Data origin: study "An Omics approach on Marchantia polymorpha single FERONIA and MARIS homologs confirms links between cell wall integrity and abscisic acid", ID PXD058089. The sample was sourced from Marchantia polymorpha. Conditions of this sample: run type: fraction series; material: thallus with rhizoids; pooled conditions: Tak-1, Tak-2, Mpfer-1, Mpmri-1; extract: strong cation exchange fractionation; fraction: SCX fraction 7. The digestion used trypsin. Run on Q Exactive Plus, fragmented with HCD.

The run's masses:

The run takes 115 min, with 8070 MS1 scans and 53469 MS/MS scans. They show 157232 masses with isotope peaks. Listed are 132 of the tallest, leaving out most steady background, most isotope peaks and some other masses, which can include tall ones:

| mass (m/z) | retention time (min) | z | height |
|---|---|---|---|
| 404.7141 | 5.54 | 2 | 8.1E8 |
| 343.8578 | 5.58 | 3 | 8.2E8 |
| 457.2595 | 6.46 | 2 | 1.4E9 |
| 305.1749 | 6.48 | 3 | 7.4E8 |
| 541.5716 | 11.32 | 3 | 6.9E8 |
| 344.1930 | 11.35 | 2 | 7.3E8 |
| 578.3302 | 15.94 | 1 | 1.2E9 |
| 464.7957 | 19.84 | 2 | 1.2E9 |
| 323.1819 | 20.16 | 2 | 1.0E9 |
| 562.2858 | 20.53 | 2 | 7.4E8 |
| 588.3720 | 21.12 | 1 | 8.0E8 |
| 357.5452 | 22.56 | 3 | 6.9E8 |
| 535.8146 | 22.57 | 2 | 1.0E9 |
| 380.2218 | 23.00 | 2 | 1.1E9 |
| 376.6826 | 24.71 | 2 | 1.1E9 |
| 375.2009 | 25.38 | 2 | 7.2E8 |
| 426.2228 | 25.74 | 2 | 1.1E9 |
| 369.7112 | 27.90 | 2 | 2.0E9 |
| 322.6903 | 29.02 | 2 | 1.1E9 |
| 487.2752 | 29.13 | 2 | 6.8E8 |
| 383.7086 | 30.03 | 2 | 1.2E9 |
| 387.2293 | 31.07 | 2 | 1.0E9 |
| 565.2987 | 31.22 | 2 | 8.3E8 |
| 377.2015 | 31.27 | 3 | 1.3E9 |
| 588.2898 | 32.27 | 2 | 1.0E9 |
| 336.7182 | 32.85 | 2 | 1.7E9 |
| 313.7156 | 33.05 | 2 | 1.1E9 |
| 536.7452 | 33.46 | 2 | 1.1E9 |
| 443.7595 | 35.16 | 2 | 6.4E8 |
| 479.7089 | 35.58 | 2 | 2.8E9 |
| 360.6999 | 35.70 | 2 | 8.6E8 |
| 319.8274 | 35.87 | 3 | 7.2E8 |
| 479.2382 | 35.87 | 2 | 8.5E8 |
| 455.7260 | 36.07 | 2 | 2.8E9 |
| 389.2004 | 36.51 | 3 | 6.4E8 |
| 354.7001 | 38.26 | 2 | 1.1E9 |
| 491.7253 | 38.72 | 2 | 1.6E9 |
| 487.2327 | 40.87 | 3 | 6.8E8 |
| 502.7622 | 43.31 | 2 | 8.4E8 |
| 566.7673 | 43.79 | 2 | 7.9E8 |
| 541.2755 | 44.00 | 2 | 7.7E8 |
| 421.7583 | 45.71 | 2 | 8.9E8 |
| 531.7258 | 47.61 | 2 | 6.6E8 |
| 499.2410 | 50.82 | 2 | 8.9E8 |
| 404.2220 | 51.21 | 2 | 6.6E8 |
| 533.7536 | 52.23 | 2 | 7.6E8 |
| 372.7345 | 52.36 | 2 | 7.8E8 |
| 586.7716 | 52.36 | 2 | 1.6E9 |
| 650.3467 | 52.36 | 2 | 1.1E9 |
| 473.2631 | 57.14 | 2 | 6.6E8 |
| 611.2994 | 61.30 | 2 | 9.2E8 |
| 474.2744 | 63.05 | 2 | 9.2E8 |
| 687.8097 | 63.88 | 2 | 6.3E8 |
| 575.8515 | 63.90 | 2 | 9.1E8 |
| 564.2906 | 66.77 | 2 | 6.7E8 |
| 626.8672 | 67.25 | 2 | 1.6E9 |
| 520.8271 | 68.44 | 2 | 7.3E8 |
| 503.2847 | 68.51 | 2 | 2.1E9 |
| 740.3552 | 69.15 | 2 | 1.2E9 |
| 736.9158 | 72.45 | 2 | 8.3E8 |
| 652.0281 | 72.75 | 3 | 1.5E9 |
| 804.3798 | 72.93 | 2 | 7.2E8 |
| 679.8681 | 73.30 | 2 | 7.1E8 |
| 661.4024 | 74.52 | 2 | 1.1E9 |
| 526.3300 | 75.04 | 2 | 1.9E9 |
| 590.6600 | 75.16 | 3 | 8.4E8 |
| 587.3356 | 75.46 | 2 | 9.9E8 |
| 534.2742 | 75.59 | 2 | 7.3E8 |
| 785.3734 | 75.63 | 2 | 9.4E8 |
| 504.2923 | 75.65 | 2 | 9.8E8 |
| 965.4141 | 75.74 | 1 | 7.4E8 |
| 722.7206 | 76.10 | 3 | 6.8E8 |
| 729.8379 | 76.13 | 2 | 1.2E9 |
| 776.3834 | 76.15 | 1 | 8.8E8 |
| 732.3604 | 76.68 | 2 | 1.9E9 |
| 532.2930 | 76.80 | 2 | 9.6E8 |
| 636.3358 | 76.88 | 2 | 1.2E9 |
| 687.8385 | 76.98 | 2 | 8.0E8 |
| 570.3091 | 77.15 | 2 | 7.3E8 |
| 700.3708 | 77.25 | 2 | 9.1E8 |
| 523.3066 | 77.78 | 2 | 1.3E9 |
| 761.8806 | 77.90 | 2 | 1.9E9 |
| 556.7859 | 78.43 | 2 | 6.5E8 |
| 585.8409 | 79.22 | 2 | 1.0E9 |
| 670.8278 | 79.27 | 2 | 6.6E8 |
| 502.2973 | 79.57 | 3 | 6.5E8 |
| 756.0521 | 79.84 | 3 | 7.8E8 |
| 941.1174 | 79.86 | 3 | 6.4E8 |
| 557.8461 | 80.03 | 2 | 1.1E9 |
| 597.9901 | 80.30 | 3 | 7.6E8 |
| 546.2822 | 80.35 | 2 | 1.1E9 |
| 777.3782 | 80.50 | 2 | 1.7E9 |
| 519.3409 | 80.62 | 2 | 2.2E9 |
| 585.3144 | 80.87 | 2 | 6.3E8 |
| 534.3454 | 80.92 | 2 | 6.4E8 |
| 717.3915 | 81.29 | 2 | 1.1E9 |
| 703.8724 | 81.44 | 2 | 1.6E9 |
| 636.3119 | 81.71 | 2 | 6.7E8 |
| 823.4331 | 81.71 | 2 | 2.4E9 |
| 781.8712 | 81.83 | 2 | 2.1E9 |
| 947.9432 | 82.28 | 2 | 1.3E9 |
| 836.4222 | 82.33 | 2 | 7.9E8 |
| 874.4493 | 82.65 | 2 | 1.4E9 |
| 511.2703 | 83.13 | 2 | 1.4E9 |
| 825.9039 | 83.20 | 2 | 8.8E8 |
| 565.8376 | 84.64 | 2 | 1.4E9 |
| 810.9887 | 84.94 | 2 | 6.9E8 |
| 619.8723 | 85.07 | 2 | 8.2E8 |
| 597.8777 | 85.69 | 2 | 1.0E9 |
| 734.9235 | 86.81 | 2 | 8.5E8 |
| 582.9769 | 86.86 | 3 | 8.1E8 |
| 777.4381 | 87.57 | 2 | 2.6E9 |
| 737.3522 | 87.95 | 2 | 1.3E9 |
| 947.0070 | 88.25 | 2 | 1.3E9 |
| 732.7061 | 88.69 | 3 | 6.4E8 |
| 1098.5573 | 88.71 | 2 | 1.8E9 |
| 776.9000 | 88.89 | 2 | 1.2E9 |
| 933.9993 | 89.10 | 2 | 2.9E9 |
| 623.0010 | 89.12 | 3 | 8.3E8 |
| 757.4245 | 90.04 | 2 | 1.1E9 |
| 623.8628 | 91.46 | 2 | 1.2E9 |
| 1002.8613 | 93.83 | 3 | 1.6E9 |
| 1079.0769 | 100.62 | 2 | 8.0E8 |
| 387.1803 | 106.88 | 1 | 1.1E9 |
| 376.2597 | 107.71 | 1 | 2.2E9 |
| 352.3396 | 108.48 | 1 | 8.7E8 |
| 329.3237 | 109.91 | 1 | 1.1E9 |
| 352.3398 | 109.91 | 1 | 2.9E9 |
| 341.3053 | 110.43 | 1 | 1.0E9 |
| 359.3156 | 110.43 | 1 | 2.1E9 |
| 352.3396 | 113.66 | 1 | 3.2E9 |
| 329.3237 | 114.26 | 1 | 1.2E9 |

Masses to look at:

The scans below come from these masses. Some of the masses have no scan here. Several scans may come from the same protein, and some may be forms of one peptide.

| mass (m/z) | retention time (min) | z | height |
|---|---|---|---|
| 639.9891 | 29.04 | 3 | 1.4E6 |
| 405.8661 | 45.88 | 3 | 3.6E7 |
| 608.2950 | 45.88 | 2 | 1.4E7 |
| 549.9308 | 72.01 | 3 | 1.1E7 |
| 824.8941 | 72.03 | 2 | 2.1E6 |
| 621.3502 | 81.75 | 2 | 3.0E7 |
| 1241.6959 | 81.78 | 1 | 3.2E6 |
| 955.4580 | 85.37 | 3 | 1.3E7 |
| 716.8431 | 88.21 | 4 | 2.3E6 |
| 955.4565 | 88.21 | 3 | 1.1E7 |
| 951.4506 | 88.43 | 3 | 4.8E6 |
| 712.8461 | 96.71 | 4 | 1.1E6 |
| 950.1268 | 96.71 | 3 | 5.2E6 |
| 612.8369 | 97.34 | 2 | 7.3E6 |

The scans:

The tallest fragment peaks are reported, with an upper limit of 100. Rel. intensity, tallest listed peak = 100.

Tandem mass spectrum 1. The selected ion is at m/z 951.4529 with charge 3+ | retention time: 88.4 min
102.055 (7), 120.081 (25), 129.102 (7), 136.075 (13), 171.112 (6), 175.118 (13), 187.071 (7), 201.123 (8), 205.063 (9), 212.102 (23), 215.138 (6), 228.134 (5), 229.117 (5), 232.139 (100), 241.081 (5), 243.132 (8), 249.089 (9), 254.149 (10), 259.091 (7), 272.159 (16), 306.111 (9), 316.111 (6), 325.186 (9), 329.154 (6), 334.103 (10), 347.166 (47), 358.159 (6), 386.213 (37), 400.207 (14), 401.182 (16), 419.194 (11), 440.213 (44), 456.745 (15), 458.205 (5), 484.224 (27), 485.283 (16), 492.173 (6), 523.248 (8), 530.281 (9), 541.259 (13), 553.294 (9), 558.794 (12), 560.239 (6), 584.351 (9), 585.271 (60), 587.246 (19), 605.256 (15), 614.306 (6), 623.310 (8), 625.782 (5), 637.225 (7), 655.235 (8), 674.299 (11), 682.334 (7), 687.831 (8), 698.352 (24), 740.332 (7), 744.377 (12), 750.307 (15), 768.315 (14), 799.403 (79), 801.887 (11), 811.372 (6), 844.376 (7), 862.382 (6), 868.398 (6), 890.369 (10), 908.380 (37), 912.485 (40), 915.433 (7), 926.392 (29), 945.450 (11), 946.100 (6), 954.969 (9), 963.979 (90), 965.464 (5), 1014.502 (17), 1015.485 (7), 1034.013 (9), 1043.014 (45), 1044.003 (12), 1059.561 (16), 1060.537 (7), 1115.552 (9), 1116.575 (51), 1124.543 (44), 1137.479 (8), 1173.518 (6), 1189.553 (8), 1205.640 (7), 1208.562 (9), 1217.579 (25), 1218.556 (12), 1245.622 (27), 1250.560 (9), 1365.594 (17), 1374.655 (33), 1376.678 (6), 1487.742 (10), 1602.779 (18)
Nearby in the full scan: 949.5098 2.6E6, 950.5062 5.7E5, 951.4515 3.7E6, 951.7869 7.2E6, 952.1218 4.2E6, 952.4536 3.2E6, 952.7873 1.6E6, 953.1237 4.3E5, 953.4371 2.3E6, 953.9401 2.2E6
Fragment ions: 175.118 -> y1, 232.139 -> y2, 347.166 -> y3, 484.224 -> y4, 585.271 -> y5, 698.352 -> y6, 799.403 -> y7, 400.207 -> y7++, 912.485 -> y8, 456.745 -> y8++, 1059.561 -> y9, 530.281 -> y9++, 1116.575 -> y10, 558.794 -> y10++, 1245.622 -> y11, 623.310 -> y11++, 1374.655 -> y12, 687.831 -> y12++, 1487.742 -> y13, 744.377 -> y13++, 1602.779 -> y14, 801.887 -> y14++, 963.979 -> y17++, 1014.502 -> y18++, 1043.014 -> y19++, 1124.543 -> y20++, 1217.579 -> y22++, 171.112 -> b2, 272.159 -> b3, 419.194 -> b4, 605.256 -> b6, 768.315 -> b7, 926.392 -> b9, 1137.479 -> b11, 1250.560 -> b12, 1365.594 -> b13, 329.154 -> y3-H2O, 614.306 -> y11-H2O++, 954.969 -> y17-H2O++, 1034.013 -> y19-H2O++, 1115.552 -> y20-H2O++, 1208.562 -> y22-H2O++, 254.149 -> b3-H2O, 401.182 -> b4-H2O, 458.205 -> b5-H2O, 541.259 -> b6-CH4SO, 587.246 -> b6-H2O, 750.307 -> b7-H2O, 908.380 -> b9-H2O, 945.450 -> p-H2O+++, 187.071 -> internal GE, 201.123 -> internal ID-CO, 205.063 -> internal M(ox)G, 212.102 -> internal PN, 215.138 -> internal IT, 228.134 -> internal NI, 229.117 -> internal ID, 241.081 -> internal EE-H2O, 243.132 -> internal IE, 249.089 -> internal TM(ox), 259.091 -> internal EE, 306.111 -> internal GTM(ox), 316.111 -> internal EEG, 325.186 -> internal PNI, 334.103 -> internal M(ox)GE, 358.159 -> internal DIE, 440.213 -> internal PNID, 553.294 -> internal PNIDI, 682.334 -> internal PNIDIE, 102.055 -> imm E, 120.081 -> imm F, 136.075 -> imm Y
Assignment: LGTM(ox)GEYGTPNIDIEEGFITITHN(deam)GR (confidence 99%)
From: NAD-dependent epimerase/dehydratase domain-containing protein (AXG93_1757s1090, A0A176WNV3)

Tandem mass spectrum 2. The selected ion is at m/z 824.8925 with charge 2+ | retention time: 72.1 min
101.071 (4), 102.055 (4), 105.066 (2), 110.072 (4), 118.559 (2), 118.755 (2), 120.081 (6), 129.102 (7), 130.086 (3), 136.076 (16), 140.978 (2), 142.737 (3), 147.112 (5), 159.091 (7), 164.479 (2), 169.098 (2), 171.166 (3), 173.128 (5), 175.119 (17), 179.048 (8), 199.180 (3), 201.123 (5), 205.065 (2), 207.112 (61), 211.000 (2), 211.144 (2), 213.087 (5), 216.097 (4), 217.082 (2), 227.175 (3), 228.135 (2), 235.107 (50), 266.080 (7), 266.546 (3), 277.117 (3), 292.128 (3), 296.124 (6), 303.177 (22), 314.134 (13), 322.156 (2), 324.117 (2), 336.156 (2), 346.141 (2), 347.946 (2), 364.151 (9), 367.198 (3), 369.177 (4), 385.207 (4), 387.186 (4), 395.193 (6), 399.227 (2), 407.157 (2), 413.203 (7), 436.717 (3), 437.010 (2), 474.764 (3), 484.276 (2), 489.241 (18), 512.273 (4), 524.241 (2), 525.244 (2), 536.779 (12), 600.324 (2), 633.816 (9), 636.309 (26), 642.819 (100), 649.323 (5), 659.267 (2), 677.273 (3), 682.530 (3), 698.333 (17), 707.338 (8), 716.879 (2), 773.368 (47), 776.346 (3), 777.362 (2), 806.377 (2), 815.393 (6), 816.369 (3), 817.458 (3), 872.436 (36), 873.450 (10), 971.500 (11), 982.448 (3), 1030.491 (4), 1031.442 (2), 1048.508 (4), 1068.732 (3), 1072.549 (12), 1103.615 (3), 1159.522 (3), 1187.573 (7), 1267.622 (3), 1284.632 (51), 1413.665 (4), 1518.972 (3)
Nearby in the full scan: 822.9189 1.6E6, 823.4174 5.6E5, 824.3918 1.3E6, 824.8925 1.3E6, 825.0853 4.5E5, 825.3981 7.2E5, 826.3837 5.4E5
Fragment ions: 175.119 -> y1, 303.177 -> y2, 489.241 -> y4, 636.309 -> y5, 773.368 -> y6, 872.436 -> y7, 436.717 -> y7++, 971.500 -> y8, 1072.549 -> y9, 536.779 -> y9++, 1187.573 -> y10, 1284.632 -> y11, 642.819 -> y11++, 1413.665 -> y12, 707.338 -> y12++, 235.107 -> b2, 364.151 -> b3, 677.273 -> b6, 776.346 -> b7, 633.816 -> y11-H2O++, 698.333 -> y12-H2O++, 346.141 -> b3-H2O, 659.267 -> b6-H2O, 207.112 -> a2, 336.156 -> a3, 815.393 -> p-H2O++, 173.128 -> internal TV-CO, 201.123 -> internal TV, 213.087 -> internal PD, 217.082 -> internal DT, 277.117 -> internal FE, 296.124 -> internal PDT-H2O, 314.134 -> internal PDT, 413.203 -> internal PDTV, 512.273 -> internal PDTVV, 101.071 -> imm Q, 102.055 -> imm E, 110.072 -> imm H, 120.081 -> imm F
Assignment: SFEPDTVVHFGEQR selected as M+1 (confidence 99%)
From: NAD-dependent epimerase/dehydratase domain-containing protein (AXG93_1757s1090, A0A176WNV3)

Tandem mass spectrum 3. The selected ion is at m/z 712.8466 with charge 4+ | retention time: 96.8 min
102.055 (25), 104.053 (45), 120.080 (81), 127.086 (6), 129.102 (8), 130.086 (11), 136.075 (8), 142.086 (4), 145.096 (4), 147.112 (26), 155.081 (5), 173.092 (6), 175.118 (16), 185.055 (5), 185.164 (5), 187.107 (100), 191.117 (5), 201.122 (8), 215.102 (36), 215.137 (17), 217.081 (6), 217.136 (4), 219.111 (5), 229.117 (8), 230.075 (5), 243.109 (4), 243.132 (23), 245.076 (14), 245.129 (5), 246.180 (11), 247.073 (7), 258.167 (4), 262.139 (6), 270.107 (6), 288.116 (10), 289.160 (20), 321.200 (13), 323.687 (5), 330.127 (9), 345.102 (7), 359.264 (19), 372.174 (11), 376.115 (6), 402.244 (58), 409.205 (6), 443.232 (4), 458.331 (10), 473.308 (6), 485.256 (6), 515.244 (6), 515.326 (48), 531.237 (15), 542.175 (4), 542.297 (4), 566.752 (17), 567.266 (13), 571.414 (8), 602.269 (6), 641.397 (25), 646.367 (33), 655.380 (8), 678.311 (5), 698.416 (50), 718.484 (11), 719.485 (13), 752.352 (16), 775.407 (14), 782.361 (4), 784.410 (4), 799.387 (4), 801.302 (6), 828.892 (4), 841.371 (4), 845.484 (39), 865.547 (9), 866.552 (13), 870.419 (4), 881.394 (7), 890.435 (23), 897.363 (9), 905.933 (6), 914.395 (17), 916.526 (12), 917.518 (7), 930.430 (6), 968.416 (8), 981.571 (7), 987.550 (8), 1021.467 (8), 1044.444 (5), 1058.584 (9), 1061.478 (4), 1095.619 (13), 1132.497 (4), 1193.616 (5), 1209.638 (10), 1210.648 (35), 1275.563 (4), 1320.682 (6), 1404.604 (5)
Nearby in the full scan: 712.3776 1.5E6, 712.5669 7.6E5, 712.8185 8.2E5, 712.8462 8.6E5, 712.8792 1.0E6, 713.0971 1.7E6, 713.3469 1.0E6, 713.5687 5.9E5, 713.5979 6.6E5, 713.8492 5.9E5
Fragment ions: 175.118 -> y1, 289.160 -> y2, 402.244 -> y3, 515.326 -> y4, 258.167 -> y4++, 646.367 -> y5, 323.687 -> y5++, 775.407 -> y6, 890.435 -> y7, 1021.467 -> y8, 173.092 -> b2, 288.116 -> b3, 515.244 -> b5, 799.387 -> b8, 155.081 -> b2-H2O, 270.107 -> b3-H2O, 782.361 -> b8-NH3, 905.933 -> b18-NH3++, 145.096 -> a2, 376.115 -> internal MDE, 102.055 -> imm E, 104.053 -> imm M, 136.075 -> imm Y
Assignment: ATDLNQGVVYGVHTAETAMDEMLINR (confidence 90%)
From: NAD-dependent epimerase/dehydratase domain-containing protein (AXG93_1757s1090, A0A176WNV3)

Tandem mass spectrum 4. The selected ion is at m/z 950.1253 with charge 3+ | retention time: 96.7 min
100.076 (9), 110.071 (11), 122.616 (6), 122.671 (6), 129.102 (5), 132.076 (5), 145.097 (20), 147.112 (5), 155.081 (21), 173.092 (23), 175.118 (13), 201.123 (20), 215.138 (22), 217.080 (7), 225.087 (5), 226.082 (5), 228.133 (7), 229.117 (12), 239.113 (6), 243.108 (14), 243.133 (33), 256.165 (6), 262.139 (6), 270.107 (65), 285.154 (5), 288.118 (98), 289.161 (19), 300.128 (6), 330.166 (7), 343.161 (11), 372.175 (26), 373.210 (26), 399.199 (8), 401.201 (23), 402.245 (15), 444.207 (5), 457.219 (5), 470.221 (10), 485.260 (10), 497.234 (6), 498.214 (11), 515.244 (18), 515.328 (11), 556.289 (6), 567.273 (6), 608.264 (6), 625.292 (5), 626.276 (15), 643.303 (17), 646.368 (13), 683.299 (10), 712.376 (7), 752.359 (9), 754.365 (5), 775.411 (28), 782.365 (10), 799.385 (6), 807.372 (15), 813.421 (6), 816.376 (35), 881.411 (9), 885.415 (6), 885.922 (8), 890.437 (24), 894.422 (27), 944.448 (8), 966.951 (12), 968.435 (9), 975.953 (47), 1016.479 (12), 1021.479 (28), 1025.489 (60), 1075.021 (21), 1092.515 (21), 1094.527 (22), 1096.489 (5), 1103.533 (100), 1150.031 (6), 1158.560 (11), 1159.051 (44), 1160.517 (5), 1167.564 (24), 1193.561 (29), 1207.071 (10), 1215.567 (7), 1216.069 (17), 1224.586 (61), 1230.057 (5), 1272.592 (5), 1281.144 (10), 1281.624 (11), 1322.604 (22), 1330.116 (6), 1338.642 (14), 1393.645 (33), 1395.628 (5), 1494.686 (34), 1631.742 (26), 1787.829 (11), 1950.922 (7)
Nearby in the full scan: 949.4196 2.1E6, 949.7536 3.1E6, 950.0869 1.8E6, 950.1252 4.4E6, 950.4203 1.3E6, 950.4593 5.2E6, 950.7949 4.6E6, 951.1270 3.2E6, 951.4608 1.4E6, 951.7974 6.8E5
Same neutral mass as scan 3, in a different charge state and at about the same time. Shared peaks include scan 3's y1, y2, y3, y4, y5, y6, y7 and y8.
Fragment ions: 175.118 -> y1, 289.161 -> y2, 402.245 -> y3, 515.328 -> y4, 646.368 -> y5, 775.411 -> y6, 890.437 -> y7, 1021.479 -> y8, 1092.515 -> y9, 1193.561 -> y10, 1322.604 -> y11, 1393.645 -> y12, 1494.686 -> y13, 1631.742 -> y14, 816.376 -> y14++, 1787.829 -> y16, 894.422 -> y16++, 975.953 -> y17++, 1025.489 -> y18++, 1075.021 -> y19++, 1103.533 -> y20++, 1167.564 -> y21++, 1224.586 -> y22++, 1338.642 -> y24++, 173.092 -> b2, 288.118 -> b3, 401.201 -> b4, 515.244 -> b5, 643.303 -> b6, 799.385 -> b8, 807.372 -> y14-H2O++, 885.415 -> y16-H2O++, 966.951 -> y17-H2O++, 1016.479 -> y18-H2O++, 1094.527 -> y20-H2O++, 1158.560 -> y21-H2O++, 1159.051 -> y21-NH3++, 1216.069 -> y22-NH3++, 1330.116 -> y24-NH3++, 155.081 -> b2-H2O, 270.107 -> b3-H2O, 497.234 -> b5-H2O, 498.214 -> b5-NH3, 625.292 -> b6-H2O, 626.276 -> b6-NH3, 683.299 -> b7-NH3, 782.365 -> b8-NH3, 145.097 -> a2, 373.210 -> a4, 944.448 -> p-NH3+++, 201.123 -> internal DL-CO, 217.080 -> internal TD, 228.133 -> internal LN, 229.117 -> internal DL, 239.113 -> internal HT, 243.108 -> internal NQ, 256.165 -> internal GVV, 285.154 -> internal QGV, 300.128 -> internal NQG, 330.166 -> internal TDL, 343.161 -> internal DLN, 399.199 -> internal NQGV, 444.207 -> internal TDLN, 457.219 -> internal YGVH, 110.071 -> imm H, 885.922 -> y16-H2O++ iso1
Assignment: ATDLNQGVVYGVHTAETAMDEMLINR (confidence 99%)
From: NAD-dependent epimerase/dehydratase domain-containing protein (AXG93_1757s1090, A0A176WNV3)

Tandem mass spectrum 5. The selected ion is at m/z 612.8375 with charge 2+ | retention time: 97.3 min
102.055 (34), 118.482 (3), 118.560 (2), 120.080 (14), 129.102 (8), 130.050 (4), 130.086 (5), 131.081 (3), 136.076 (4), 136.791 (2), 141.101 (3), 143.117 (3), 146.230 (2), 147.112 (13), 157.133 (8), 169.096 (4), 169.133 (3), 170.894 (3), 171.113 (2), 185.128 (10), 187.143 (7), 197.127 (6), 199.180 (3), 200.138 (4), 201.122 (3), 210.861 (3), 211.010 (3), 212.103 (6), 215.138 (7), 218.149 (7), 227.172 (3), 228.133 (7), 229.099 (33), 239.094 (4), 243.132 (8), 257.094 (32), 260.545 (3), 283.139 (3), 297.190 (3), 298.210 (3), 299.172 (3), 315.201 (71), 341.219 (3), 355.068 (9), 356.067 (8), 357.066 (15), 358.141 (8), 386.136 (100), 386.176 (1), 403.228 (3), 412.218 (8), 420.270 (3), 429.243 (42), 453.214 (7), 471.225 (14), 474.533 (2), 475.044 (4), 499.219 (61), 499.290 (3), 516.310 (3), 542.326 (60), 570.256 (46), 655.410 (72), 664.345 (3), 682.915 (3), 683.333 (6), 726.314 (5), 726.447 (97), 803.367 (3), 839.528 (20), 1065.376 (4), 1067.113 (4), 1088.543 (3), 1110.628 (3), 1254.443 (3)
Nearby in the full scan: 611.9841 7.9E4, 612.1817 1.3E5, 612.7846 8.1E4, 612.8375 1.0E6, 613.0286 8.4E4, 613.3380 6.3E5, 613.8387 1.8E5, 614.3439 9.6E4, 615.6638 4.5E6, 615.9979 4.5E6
Fragment ions: 147.112 -> y1, 218.149 -> y2, 315.201 -> y3, 429.243 -> y4, 542.326 -> y5, 655.410 -> y6, 726.447 -> y7, 839.528 -> y8, 420.270 -> y8++, 257.094 -> b2, 386.136 -> b3, 499.219 -> b4, 570.256 -> b5, 683.333 -> b6, 129.102 -> y1-H2O, 130.086 -> y1-NH3, 200.138 -> y2-H2O, 201.122 -> y2-NH3, 297.190 -> y3-H2O, 412.218 -> y4-NH3, 229.099 -> a2, 358.141 -> a3, 471.225 -> a4, 141.101 -> internal PA-CO, 157.133 -> internal LA-CO, 169.096 -> internal PA, 185.128 -> internal LA, 212.103 -> internal NP, 215.138 -> internal LE-CO, 228.133 -> internal LN, 243.132 -> internal LE, 283.139 -> internal NPA, 298.210 -> internal LAI, 341.219 -> internal ILN, 102.055 -> imm E
Assignment: C(pyrocam)LELAILNPAK (confidence 75%)
From: NAD-dependent epimerase/dehydratase domain-containing protein (AXG93_1757s1090, A0A176WNV3), if the peptide is right

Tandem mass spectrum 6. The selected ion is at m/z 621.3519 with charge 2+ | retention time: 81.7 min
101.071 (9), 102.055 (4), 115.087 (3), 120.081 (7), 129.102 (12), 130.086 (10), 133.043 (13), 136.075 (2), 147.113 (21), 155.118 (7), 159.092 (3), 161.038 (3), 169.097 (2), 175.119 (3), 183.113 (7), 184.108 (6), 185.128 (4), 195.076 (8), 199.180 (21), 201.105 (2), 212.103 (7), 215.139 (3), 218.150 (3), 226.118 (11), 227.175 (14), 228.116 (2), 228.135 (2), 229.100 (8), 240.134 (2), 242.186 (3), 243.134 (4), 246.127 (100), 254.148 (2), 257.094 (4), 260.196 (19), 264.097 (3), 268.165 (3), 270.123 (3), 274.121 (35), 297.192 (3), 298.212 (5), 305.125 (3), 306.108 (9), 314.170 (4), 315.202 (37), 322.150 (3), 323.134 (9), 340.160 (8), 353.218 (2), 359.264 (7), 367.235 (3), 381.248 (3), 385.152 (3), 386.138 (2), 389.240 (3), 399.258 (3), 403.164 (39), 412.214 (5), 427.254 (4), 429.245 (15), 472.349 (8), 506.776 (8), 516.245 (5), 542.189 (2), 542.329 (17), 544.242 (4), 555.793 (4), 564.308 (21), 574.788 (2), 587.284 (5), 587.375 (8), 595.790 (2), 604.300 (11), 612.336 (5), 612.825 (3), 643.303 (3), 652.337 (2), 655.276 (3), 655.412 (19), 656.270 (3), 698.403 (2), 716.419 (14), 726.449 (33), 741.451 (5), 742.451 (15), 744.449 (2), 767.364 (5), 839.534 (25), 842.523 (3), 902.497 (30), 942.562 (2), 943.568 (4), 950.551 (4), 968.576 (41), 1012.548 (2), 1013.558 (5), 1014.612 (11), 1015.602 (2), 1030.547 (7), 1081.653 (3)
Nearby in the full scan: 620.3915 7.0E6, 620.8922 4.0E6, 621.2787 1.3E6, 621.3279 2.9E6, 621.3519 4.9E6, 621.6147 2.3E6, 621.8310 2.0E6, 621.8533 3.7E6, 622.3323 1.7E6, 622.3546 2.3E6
Fragment ions: 147.113 -> y1, 218.150 -> y2, 315.202 -> y3, 429.245 -> y4, 542.329 -> y5, 655.412 -> y6, 726.449 -> y7, 839.534 -> y8, 968.576 -> y9, 1081.653 -> y10, 274.121 -> b2, 403.164 -> b3, 516.245 -> b4, 587.284 -> b5, 129.102 -> y1-H2O, 130.086 -> y1-NH3, 297.192 -> y3-H2O, 412.214 -> y4-NH3, 385.152 -> b3-H2O, 133.043 -> a1, 246.127 -> a2, 169.097 -> internal PA, 184.108 -> internal NP-CO, 185.128 -> internal LA, 199.180 -> internal IL-CO, 212.103 -> internal NP, 215.139 -> internal LE-CO, 227.175 -> internal IL, 228.135 -> internal LN, 243.134 -> internal LE, 298.212 -> internal LAI, 314.170 -> internal ELA, 427.254 -> internal LELA, 102.055 -> imm E
Assignment: C(cam)LELAILNPAK (confidence 99%)
From: NAD-dependent epimerase/dehydratase domain-containing protein (AXG93_1757s1090, A0A176WNV3)

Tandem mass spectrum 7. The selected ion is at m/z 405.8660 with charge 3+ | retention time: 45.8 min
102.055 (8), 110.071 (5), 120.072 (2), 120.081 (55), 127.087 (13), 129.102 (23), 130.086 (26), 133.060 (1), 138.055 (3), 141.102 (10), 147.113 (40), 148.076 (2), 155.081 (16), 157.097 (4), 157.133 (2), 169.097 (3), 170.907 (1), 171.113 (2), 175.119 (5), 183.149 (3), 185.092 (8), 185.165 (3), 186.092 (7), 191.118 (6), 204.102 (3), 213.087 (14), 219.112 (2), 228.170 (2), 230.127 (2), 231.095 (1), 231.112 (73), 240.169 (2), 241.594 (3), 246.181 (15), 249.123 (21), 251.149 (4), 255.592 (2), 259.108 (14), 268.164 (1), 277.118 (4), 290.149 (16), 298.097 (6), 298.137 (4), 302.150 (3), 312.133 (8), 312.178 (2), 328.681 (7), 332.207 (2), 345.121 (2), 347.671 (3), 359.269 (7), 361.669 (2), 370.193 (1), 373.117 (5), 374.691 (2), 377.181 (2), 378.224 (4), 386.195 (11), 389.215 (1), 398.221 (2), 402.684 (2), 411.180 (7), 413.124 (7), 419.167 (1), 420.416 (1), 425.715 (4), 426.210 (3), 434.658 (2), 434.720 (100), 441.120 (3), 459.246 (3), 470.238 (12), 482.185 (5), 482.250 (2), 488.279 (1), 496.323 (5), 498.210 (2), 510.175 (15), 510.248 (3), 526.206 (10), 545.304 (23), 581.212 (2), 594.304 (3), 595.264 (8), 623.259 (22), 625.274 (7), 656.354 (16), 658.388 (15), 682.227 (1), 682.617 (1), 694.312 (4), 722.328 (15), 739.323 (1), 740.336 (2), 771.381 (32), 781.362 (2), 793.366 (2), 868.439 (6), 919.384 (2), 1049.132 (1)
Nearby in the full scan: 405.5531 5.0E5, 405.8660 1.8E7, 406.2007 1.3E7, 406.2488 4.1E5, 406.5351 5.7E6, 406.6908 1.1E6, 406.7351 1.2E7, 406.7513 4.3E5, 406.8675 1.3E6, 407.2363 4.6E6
Fragment ions: 147.113 -> y1, 246.181 -> y2, 359.269 -> y3, 496.323 -> y4, 656.354 -> y5, 328.681 -> y5++, 771.381 -> y6, 386.195 -> y6++, 868.439 -> y7, 434.720 -> y7++, 290.149 -> y7+++, 470.238 -> y8++, 277.118 -> b2, 129.102 -> y1-H2O, 130.086 -> y1-NH3, 228.170 -> y2-H2O, 425.715 -> y7-H2O++, 426.210 -> y7-NH3++, 259.108 -> b2-H2O, 102.055 -> a1, 249.123 -> a2, 141.102 -> internal AP-CO, 169.097 -> internal AP, 185.092 -> internal PD-CO, 191.118 -> internal FA-CO, 213.087 -> internal PD, 219.112 -> internal FA, 251.149 -> internal HL, 298.097 -> internal C(cam)H, 373.117 -> internal PDC(cam), 411.180 -> internal C(cam)HL, 413.124 -> internal DC(cam)H, 510.175 -> internal PDC(cam)H, 510.248 -> internal C(cam)HLV, 526.206 -> internal DC(cam)HL, 623.259 -> internal PDC(cam)HL, 722.328 -> internal PDC(cam)HLV, 110.071 -> imm H, 120.081 -> imm F
Assignment: EFAPDC(cam)HLVK (confidence 99%)
From: NAD-dependent epimerase/dehydratase domain-containing protein (AXG93_1757s1090, A0A176WNV3)

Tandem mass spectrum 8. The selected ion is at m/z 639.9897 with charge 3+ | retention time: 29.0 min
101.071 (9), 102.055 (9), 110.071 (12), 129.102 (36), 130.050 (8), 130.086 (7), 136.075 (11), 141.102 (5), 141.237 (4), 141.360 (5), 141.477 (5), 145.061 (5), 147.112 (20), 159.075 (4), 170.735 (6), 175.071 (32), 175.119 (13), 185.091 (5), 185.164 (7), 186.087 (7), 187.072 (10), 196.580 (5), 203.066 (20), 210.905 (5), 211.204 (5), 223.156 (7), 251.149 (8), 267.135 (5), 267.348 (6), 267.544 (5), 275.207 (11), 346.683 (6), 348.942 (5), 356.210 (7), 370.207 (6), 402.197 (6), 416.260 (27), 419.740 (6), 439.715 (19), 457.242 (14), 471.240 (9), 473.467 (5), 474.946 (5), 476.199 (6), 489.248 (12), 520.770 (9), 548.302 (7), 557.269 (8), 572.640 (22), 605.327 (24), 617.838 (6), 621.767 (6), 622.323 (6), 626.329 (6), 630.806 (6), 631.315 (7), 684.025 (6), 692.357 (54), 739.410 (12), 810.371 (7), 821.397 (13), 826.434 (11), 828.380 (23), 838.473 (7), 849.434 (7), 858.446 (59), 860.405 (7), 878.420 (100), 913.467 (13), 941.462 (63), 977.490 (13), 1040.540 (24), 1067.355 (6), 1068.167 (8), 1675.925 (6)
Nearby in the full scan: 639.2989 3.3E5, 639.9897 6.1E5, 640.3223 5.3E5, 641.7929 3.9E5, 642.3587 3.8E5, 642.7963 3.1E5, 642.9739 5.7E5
Fragment ions: 147.112 -> y1, 275.207 -> y2, 548.302 -> y5, 605.327 -> y6, 692.357 -> y7, 346.683 -> y7++, 821.397 -> y8, 878.420 -> y9, 439.715 -> y9++, 977.490 -> y10, 489.248 -> y10++, 858.446 -> y17++, 203.066 -> b2, 557.269 -> b5, 828.380 -> b8, 941.462 -> b9, 471.240 -> b9++, 1040.540 -> b10, 520.770 -> b10++, 129.102 -> y1-H2O, 130.086 -> y1-NH3, 402.197 -> y8-H2O++, 860.405 -> y9-H2O, 849.434 -> y17-H2O++, 810.371 -> b8-H2O, 175.071 -> a2, 913.467 -> a9, 145.061 -> internal SG, 159.075 -> internal GE-CO, 185.091 -> internal SP, 187.072 -> internal GE, 626.329 -> internal PTRPSS, 102.055 -> imm E
Assignment: DSPTRPSSLVGESGGSEKK (confidence 99%)
From: NAD-dependent epimerase/dehydratase domain-containing protein (AXG93_1757s1090, A0A176WNV3)

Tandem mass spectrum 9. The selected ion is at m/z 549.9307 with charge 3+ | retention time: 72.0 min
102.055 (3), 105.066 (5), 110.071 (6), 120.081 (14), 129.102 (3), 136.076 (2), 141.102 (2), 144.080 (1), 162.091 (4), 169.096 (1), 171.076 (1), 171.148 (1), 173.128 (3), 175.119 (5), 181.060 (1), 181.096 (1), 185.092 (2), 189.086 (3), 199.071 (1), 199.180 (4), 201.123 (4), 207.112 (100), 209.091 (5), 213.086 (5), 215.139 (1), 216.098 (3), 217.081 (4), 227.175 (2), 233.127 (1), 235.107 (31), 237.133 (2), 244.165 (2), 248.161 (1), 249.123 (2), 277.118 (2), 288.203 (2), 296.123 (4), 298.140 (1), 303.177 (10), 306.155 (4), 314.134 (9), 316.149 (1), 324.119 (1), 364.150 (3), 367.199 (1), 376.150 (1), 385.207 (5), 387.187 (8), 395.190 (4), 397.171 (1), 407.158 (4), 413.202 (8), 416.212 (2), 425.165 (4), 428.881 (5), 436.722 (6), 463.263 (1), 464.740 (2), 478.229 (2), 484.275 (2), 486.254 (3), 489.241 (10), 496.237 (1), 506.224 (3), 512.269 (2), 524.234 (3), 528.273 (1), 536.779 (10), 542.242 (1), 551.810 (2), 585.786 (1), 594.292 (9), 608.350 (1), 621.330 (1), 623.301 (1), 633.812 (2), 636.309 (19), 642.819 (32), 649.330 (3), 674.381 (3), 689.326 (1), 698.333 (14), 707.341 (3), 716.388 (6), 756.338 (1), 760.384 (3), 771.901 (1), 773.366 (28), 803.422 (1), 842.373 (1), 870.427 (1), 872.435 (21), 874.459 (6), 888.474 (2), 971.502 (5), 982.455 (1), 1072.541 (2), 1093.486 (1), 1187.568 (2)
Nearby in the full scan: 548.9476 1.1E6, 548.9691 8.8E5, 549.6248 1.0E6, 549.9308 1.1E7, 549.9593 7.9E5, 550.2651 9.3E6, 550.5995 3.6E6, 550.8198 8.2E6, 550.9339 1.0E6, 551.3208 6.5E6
Fragment ions: 175.119 -> y1, 303.177 -> y2, 489.241 -> y4, 636.309 -> y5, 773.366 -> y6, 387.187 -> y6++, 872.435 -> y7, 436.722 -> y7++, 971.502 -> y8, 486.254 -> y8++, 536.779 -> y9++, 1187.568 -> y10, 594.292 -> y10++, 642.819 -> y11++, 428.881 -> y11+++, 707.341 -> y12++, 235.107 -> b2, 364.150 -> b3, 756.338 -> y6-NH3, 633.812 -> y11-H2O++, 698.333 -> y12-H2O++, 207.112 -> a2, 173.128 -> internal TV-CO, 185.092 -> internal PD-CO, 189.086 -> internal DT-CO, 199.071 -> internal DT-H2O, 201.123 -> internal TV, 213.086 -> internal PD, 217.081 -> internal DT, 237.133 -> internal VH, 249.123 -> internal FE-CO, 277.118 -> internal FE, 296.123 -> internal PDT-H2O, 298.140 -> internal DTV-H2O, 314.134 -> internal PDT, 316.149 -> internal DTV, 413.202 -> internal PDTV, 512.269 -> internal PDTVV, 649.330 -> internal PDTVVH, 102.055 -> imm E, 110.071 -> imm H, 120.081 -> imm F
Assignment: SFEPDTVVHFGEQR (confidence 99%)
From: NAD-dependent epimerase/dehydratase domain-containing protein (AXG93_1757s1090, A0A176WNV3)
Apparently also in the isolation window: LLAEGLESIR, charge 2, m/z 550.82; its peaks: 227.175 -> b2, 288.203 -> y2, 484.275 -> b5, 674.381 -> y6, 803.422 -> y7, 874.459 -> y8

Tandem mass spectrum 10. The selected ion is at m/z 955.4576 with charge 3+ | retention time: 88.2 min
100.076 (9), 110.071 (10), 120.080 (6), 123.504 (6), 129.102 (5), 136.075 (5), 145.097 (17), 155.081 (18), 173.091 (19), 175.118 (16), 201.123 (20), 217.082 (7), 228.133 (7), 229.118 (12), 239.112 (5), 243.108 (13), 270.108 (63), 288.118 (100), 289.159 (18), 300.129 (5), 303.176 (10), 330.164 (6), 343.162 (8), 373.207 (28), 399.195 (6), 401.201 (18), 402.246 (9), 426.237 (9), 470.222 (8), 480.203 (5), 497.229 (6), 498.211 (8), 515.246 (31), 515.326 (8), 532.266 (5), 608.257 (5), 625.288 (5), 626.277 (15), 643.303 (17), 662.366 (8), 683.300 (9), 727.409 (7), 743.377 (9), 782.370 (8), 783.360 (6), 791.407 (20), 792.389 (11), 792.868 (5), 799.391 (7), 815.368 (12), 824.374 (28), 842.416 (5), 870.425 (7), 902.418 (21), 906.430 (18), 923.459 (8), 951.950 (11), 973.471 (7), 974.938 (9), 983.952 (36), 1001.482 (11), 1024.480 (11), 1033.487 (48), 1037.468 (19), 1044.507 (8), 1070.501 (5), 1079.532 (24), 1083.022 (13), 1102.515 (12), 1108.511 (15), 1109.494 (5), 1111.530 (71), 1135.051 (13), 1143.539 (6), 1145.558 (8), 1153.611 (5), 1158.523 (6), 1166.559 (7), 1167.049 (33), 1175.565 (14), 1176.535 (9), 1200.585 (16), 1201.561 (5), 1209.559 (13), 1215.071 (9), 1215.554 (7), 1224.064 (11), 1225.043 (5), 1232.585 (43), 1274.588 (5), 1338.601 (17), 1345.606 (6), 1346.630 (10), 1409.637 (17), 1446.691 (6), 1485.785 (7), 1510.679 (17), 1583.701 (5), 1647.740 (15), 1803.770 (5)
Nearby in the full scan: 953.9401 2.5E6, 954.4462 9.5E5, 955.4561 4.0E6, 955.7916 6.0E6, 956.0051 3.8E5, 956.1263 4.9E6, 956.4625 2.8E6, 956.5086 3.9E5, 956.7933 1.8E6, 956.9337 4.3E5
Against scan 3, the neutral mass is about 15.99 Da heavier. The peaks in common include that scan's b2, b3, b5, b8, y1, y2, y3 and y4. Moved by the same mass: that scan's y5 to 662.366, y6 to 791.407, y7 to 906.430, y8 to 1037.468.
Fragment ions: 175.118 -> y1, 289.159 -> y2, 402.246 -> y3, 515.326 -> y4, 662.366 -> y5, 791.407 -> y6, 906.430 -> y7, 1037.468 -> y8, 1108.511 -> y9, 1209.559 -> y10, 1338.601 -> y11, 1409.637 -> y12, 1510.679 -> y13, 1647.740 -> y14, 824.374 -> y14++, 902.418 -> y16++, 983.952 -> y17++, 1033.487 -> y18++, 1083.022 -> y19++, 1111.530 -> y20++, 1175.565 -> y21++, 1232.585 -> y22++, 1346.630 -> y24++, 173.091 -> b2, 288.118 -> b3, 401.201 -> b4, 515.246 -> b5, 643.303 -> b6, 799.391 -> b8, 1345.606 -> b25++, 727.409 -> y6-CH4SO, 973.471 -> y8-CH4SO, 1145.558 -> y10-CH4SO, 1446.691 -> y13-CH4SO, 815.368 -> y14-H2O++, 870.425 -> y16-CH4SO++, 951.950 -> y17-CH4SO++, 974.938 -> y17-H2O++, 1001.482 -> y18-CH4SO++, 1024.480 -> y18-H2O++, 1079.532 -> y20-CH4SO++, 1102.515 -> y20-H2O++, 1166.559 -> y21-H2O++, 1167.049 -> y21-NH3++, 1224.064 -> y22-NH3++, 155.081 -> b2-H2O, 270.108 -> b3-H2O, 497.229 -> b5-H2O, 625.288 -> b6-H2O, 626.277 -> b6-NH3, 683.300 -> b7-NH3, 782.370 -> b8-NH3, 1044.507 -> b10-NH3, 1200.585 -> b12-NH3, 145.097 -> a2, 373.207 -> a4, 201.123 -> internal DL-CO, 217.082 -> internal TD, 228.133 -> internal LN, 229.118 -> internal DL, 239.112 -> internal HT, 243.108 -> internal NQ, 300.129 -> internal NQG, 330.164 -> internal TDL, 343.162 -> internal DLN, 399.195 -> internal NQGV, 110.071 -> imm H, 136.075 -> imm Y
Assignment: ATDLNQGVVYGVHTAETAMDEM(ox)LINR (confidence 99%)
From: NAD-dependent epimerase/dehydratase domain-containing protein (AXG93_1757s1090, A0A176WNV3)

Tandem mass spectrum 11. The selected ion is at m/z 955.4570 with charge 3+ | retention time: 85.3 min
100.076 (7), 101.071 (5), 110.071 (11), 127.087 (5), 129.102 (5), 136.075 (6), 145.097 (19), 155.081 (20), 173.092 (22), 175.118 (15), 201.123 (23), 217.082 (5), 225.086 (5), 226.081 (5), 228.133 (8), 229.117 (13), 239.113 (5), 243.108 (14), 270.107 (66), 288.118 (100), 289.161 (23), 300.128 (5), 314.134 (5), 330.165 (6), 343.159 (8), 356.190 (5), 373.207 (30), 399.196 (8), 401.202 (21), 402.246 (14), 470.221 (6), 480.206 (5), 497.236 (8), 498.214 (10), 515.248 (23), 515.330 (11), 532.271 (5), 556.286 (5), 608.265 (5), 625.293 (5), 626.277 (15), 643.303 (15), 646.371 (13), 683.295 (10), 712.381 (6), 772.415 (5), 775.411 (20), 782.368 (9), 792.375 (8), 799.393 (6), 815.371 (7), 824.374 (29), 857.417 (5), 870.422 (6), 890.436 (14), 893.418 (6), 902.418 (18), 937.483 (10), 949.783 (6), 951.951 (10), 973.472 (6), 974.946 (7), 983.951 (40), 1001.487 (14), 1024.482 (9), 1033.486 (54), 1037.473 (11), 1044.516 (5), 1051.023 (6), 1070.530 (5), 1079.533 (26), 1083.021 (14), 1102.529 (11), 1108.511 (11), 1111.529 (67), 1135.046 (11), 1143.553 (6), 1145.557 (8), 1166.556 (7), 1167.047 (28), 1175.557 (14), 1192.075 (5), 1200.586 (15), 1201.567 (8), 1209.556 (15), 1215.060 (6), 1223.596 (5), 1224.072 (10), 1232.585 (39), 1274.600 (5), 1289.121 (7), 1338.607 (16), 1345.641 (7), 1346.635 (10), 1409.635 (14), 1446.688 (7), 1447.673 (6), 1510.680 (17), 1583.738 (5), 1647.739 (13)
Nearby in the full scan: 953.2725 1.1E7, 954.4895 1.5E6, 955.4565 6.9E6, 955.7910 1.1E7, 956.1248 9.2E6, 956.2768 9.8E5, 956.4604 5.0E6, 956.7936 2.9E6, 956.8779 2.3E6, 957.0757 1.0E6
Same precursor as scan 10, but 3 min earlier. A modification may sit on another residue here, which would move the fragments between the two sites. Shared peaks include that scan's y16++, y17++, y18++, y19++, y20++, y21++, y22++ and y24++.
Fragment ions: 175.118 -> y1, 289.161 -> y2, 402.246 -> y3, 515.330 -> y4, 646.371 -> y5, 775.411 -> y6, 890.436 -> y7, 1037.473 -> y8, 1108.511 -> y9, 1209.556 -> y10, 1338.607 -> y11, 1409.635 -> y12, 1510.680 -> y13, 1647.739 -> y14, 824.374 -> y14++, 902.418 -> y16++, 983.951 -> y17++, 1033.486 -> y18++, 1083.021 -> y19++, 1111.529 -> y20++, 1175.557 -> y21++, 1232.585 -> y22++, 1289.121 -> y23++, 1346.635 -> y24++, 173.092 -> b2, 288.118 -> b3, 401.202 -> b4, 515.248 -> b5, 643.303 -> b6, 799.393 -> b8, 973.472 -> y8-CH4SO, 1044.516 -> y9-CH4SO, 1145.557 -> y10-CH4SO, 1274.600 -> y11-CH4SO, 1345.641 -> y12-CH4SO, 1446.688 -> y13-CH4SO, 1583.738 -> y14-CH4SO, 792.375 -> y14-CH4SO++, 815.371 -> y14-H2O++, 870.422 -> y16-CH4SO++, 893.418 -> y16-H2O++, 951.951 -> y17-CH4SO++, 974.946 -> y17-H2O++, 1001.487 -> y18-CH4SO++, 1024.482 -> y18-H2O++, 1051.023 -> y19-CH4SO++, 1079.533 -> y20-CH4SO++, 1102.529 -> y20-H2O++, 1143.553 -> y21-CH4SO++, 1166.556 -> y21-H2O++, 1167.047 -> y21-NH3++, 1224.072 -> y22-NH3++, 155.081 -> b2-H2O, 270.107 -> b3-H2O, 497.236 -> b5-H2O, 498.214 -> b5-NH3, 625.293 -> b6-H2O, 626.277 -> b6-NH3, 683.295 -> b7-NH3, 782.368 -> b8-NH3, 1200.586 -> b12-NH3, 145.097 -> a2, 373.207 -> a4, 949.783 -> p-NH3+++, 201.123 -> internal DL-CO, 217.082 -> internal TD, 228.133 -> internal LN, 229.117 -> internal DL, 239.113 -> internal HT, 243.108 -> internal NQ, 300.128 -> internal NQG, 330.165 -> internal TDL, 343.159 -> internal DLN, 356.190 -> internal LNQ, 399.196 -> internal NQGV, 101.071 -> imm Q, 110.071 -> imm H, 136.075 -> imm Y
Assignment: ATDLNQGVVYGVHTAETAM(ox)DEMLINR (confidence 99%)
From: NAD-dependent epimerase/dehydratase domain-containing protein (AXG93_1757s1090, A0A176WNV3)

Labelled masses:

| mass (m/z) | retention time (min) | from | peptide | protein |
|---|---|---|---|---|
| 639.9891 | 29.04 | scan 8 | DSPTRPSSLVGESGGSEKK | NAD-dependent epimerase/dehydratase domain-containing protein (A0A176WNV3) |
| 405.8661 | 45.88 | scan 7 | EFAPDC(cam)HLVK | NAD-dependent epimerase/dehydratase domain-containing protein (A0A176WNV3) |
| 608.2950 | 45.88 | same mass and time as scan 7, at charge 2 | EFAPDC(cam)HLVK | NAD-dependent epimerase/dehydratase domain-containing protein (A0A176WNV3) |
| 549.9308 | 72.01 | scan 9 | SFEPDTVVHFGEQR | NAD-dependent epimerase/dehydratase domain-containing protein (A0A176WNV3) |
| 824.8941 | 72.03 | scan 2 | SFEPDTVVHFGEQR selected as M+1 | NAD-dependent epimerase/dehydratase domain-containing protein (A0A176WNV3) |
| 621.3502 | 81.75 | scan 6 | C(cam)LELAILNPAK | NAD-dependent epimerase/dehydratase domain-containing protein (A0A176WNV3) |
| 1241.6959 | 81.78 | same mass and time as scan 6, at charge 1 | C(cam)LELAILNPAK | NAD-dependent epimerase/dehydratase domain-containing protein (A0A176WNV3) |
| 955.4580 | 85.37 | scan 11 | ATDLNQGVVYGVHTAETAM(ox)DEMLINR | NAD-dependent epimerase/dehydratase domain-containing protein (A0A176WNV3) |
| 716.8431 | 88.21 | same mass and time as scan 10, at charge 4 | ATDLNQGVVYGVHTAETAMDEM(ox)LINR | NAD-dependent epimerase/dehydratase domain-containing protein (A0A176WNV3) |
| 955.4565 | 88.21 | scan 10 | ATDLNQGVVYGVHTAETAMDEM(ox)LINR | NAD-dependent epimerase/dehydratase domain-containing protein (A0A176WNV3) |
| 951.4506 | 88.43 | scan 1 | LGTM(ox)GEYGTPNIDIEEGFITITHN(deam)GR | NAD-dependent epimerase/dehydratase domain-containing protein (A0A176WNV3) |
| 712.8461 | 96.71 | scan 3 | ATDLNQGVVYGVHTAETAMDEMLINR | NAD-dependent epimerase/dehydratase domain-containing protein (A0A176WNV3) |
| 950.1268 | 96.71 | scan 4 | ATDLNQGVVYGVHTAETAMDEMLINR | NAD-dependent epimerase/dehydratase domain-containing protein (A0A176WNV3) |
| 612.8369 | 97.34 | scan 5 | C(pyrocam)LELAILNPAK (uncertain) | NAD-dependent epimerase/dehydratase domain-containing protein (A0A176WNV3), if the peptide is right |

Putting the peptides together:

- Scans 1, 2, 3, 4, 6, 7, 8, 9, 10 and 11: 6 peptides of NAD-dependent epimerase/dehydratase domain-containing protein (AXG93_1757s1090, A0A176WNV3). These scans cover residues 78-96, 182-195, 227-262, 298-323 and 368-378 of its 491 residues. Scan 5 may belong here too.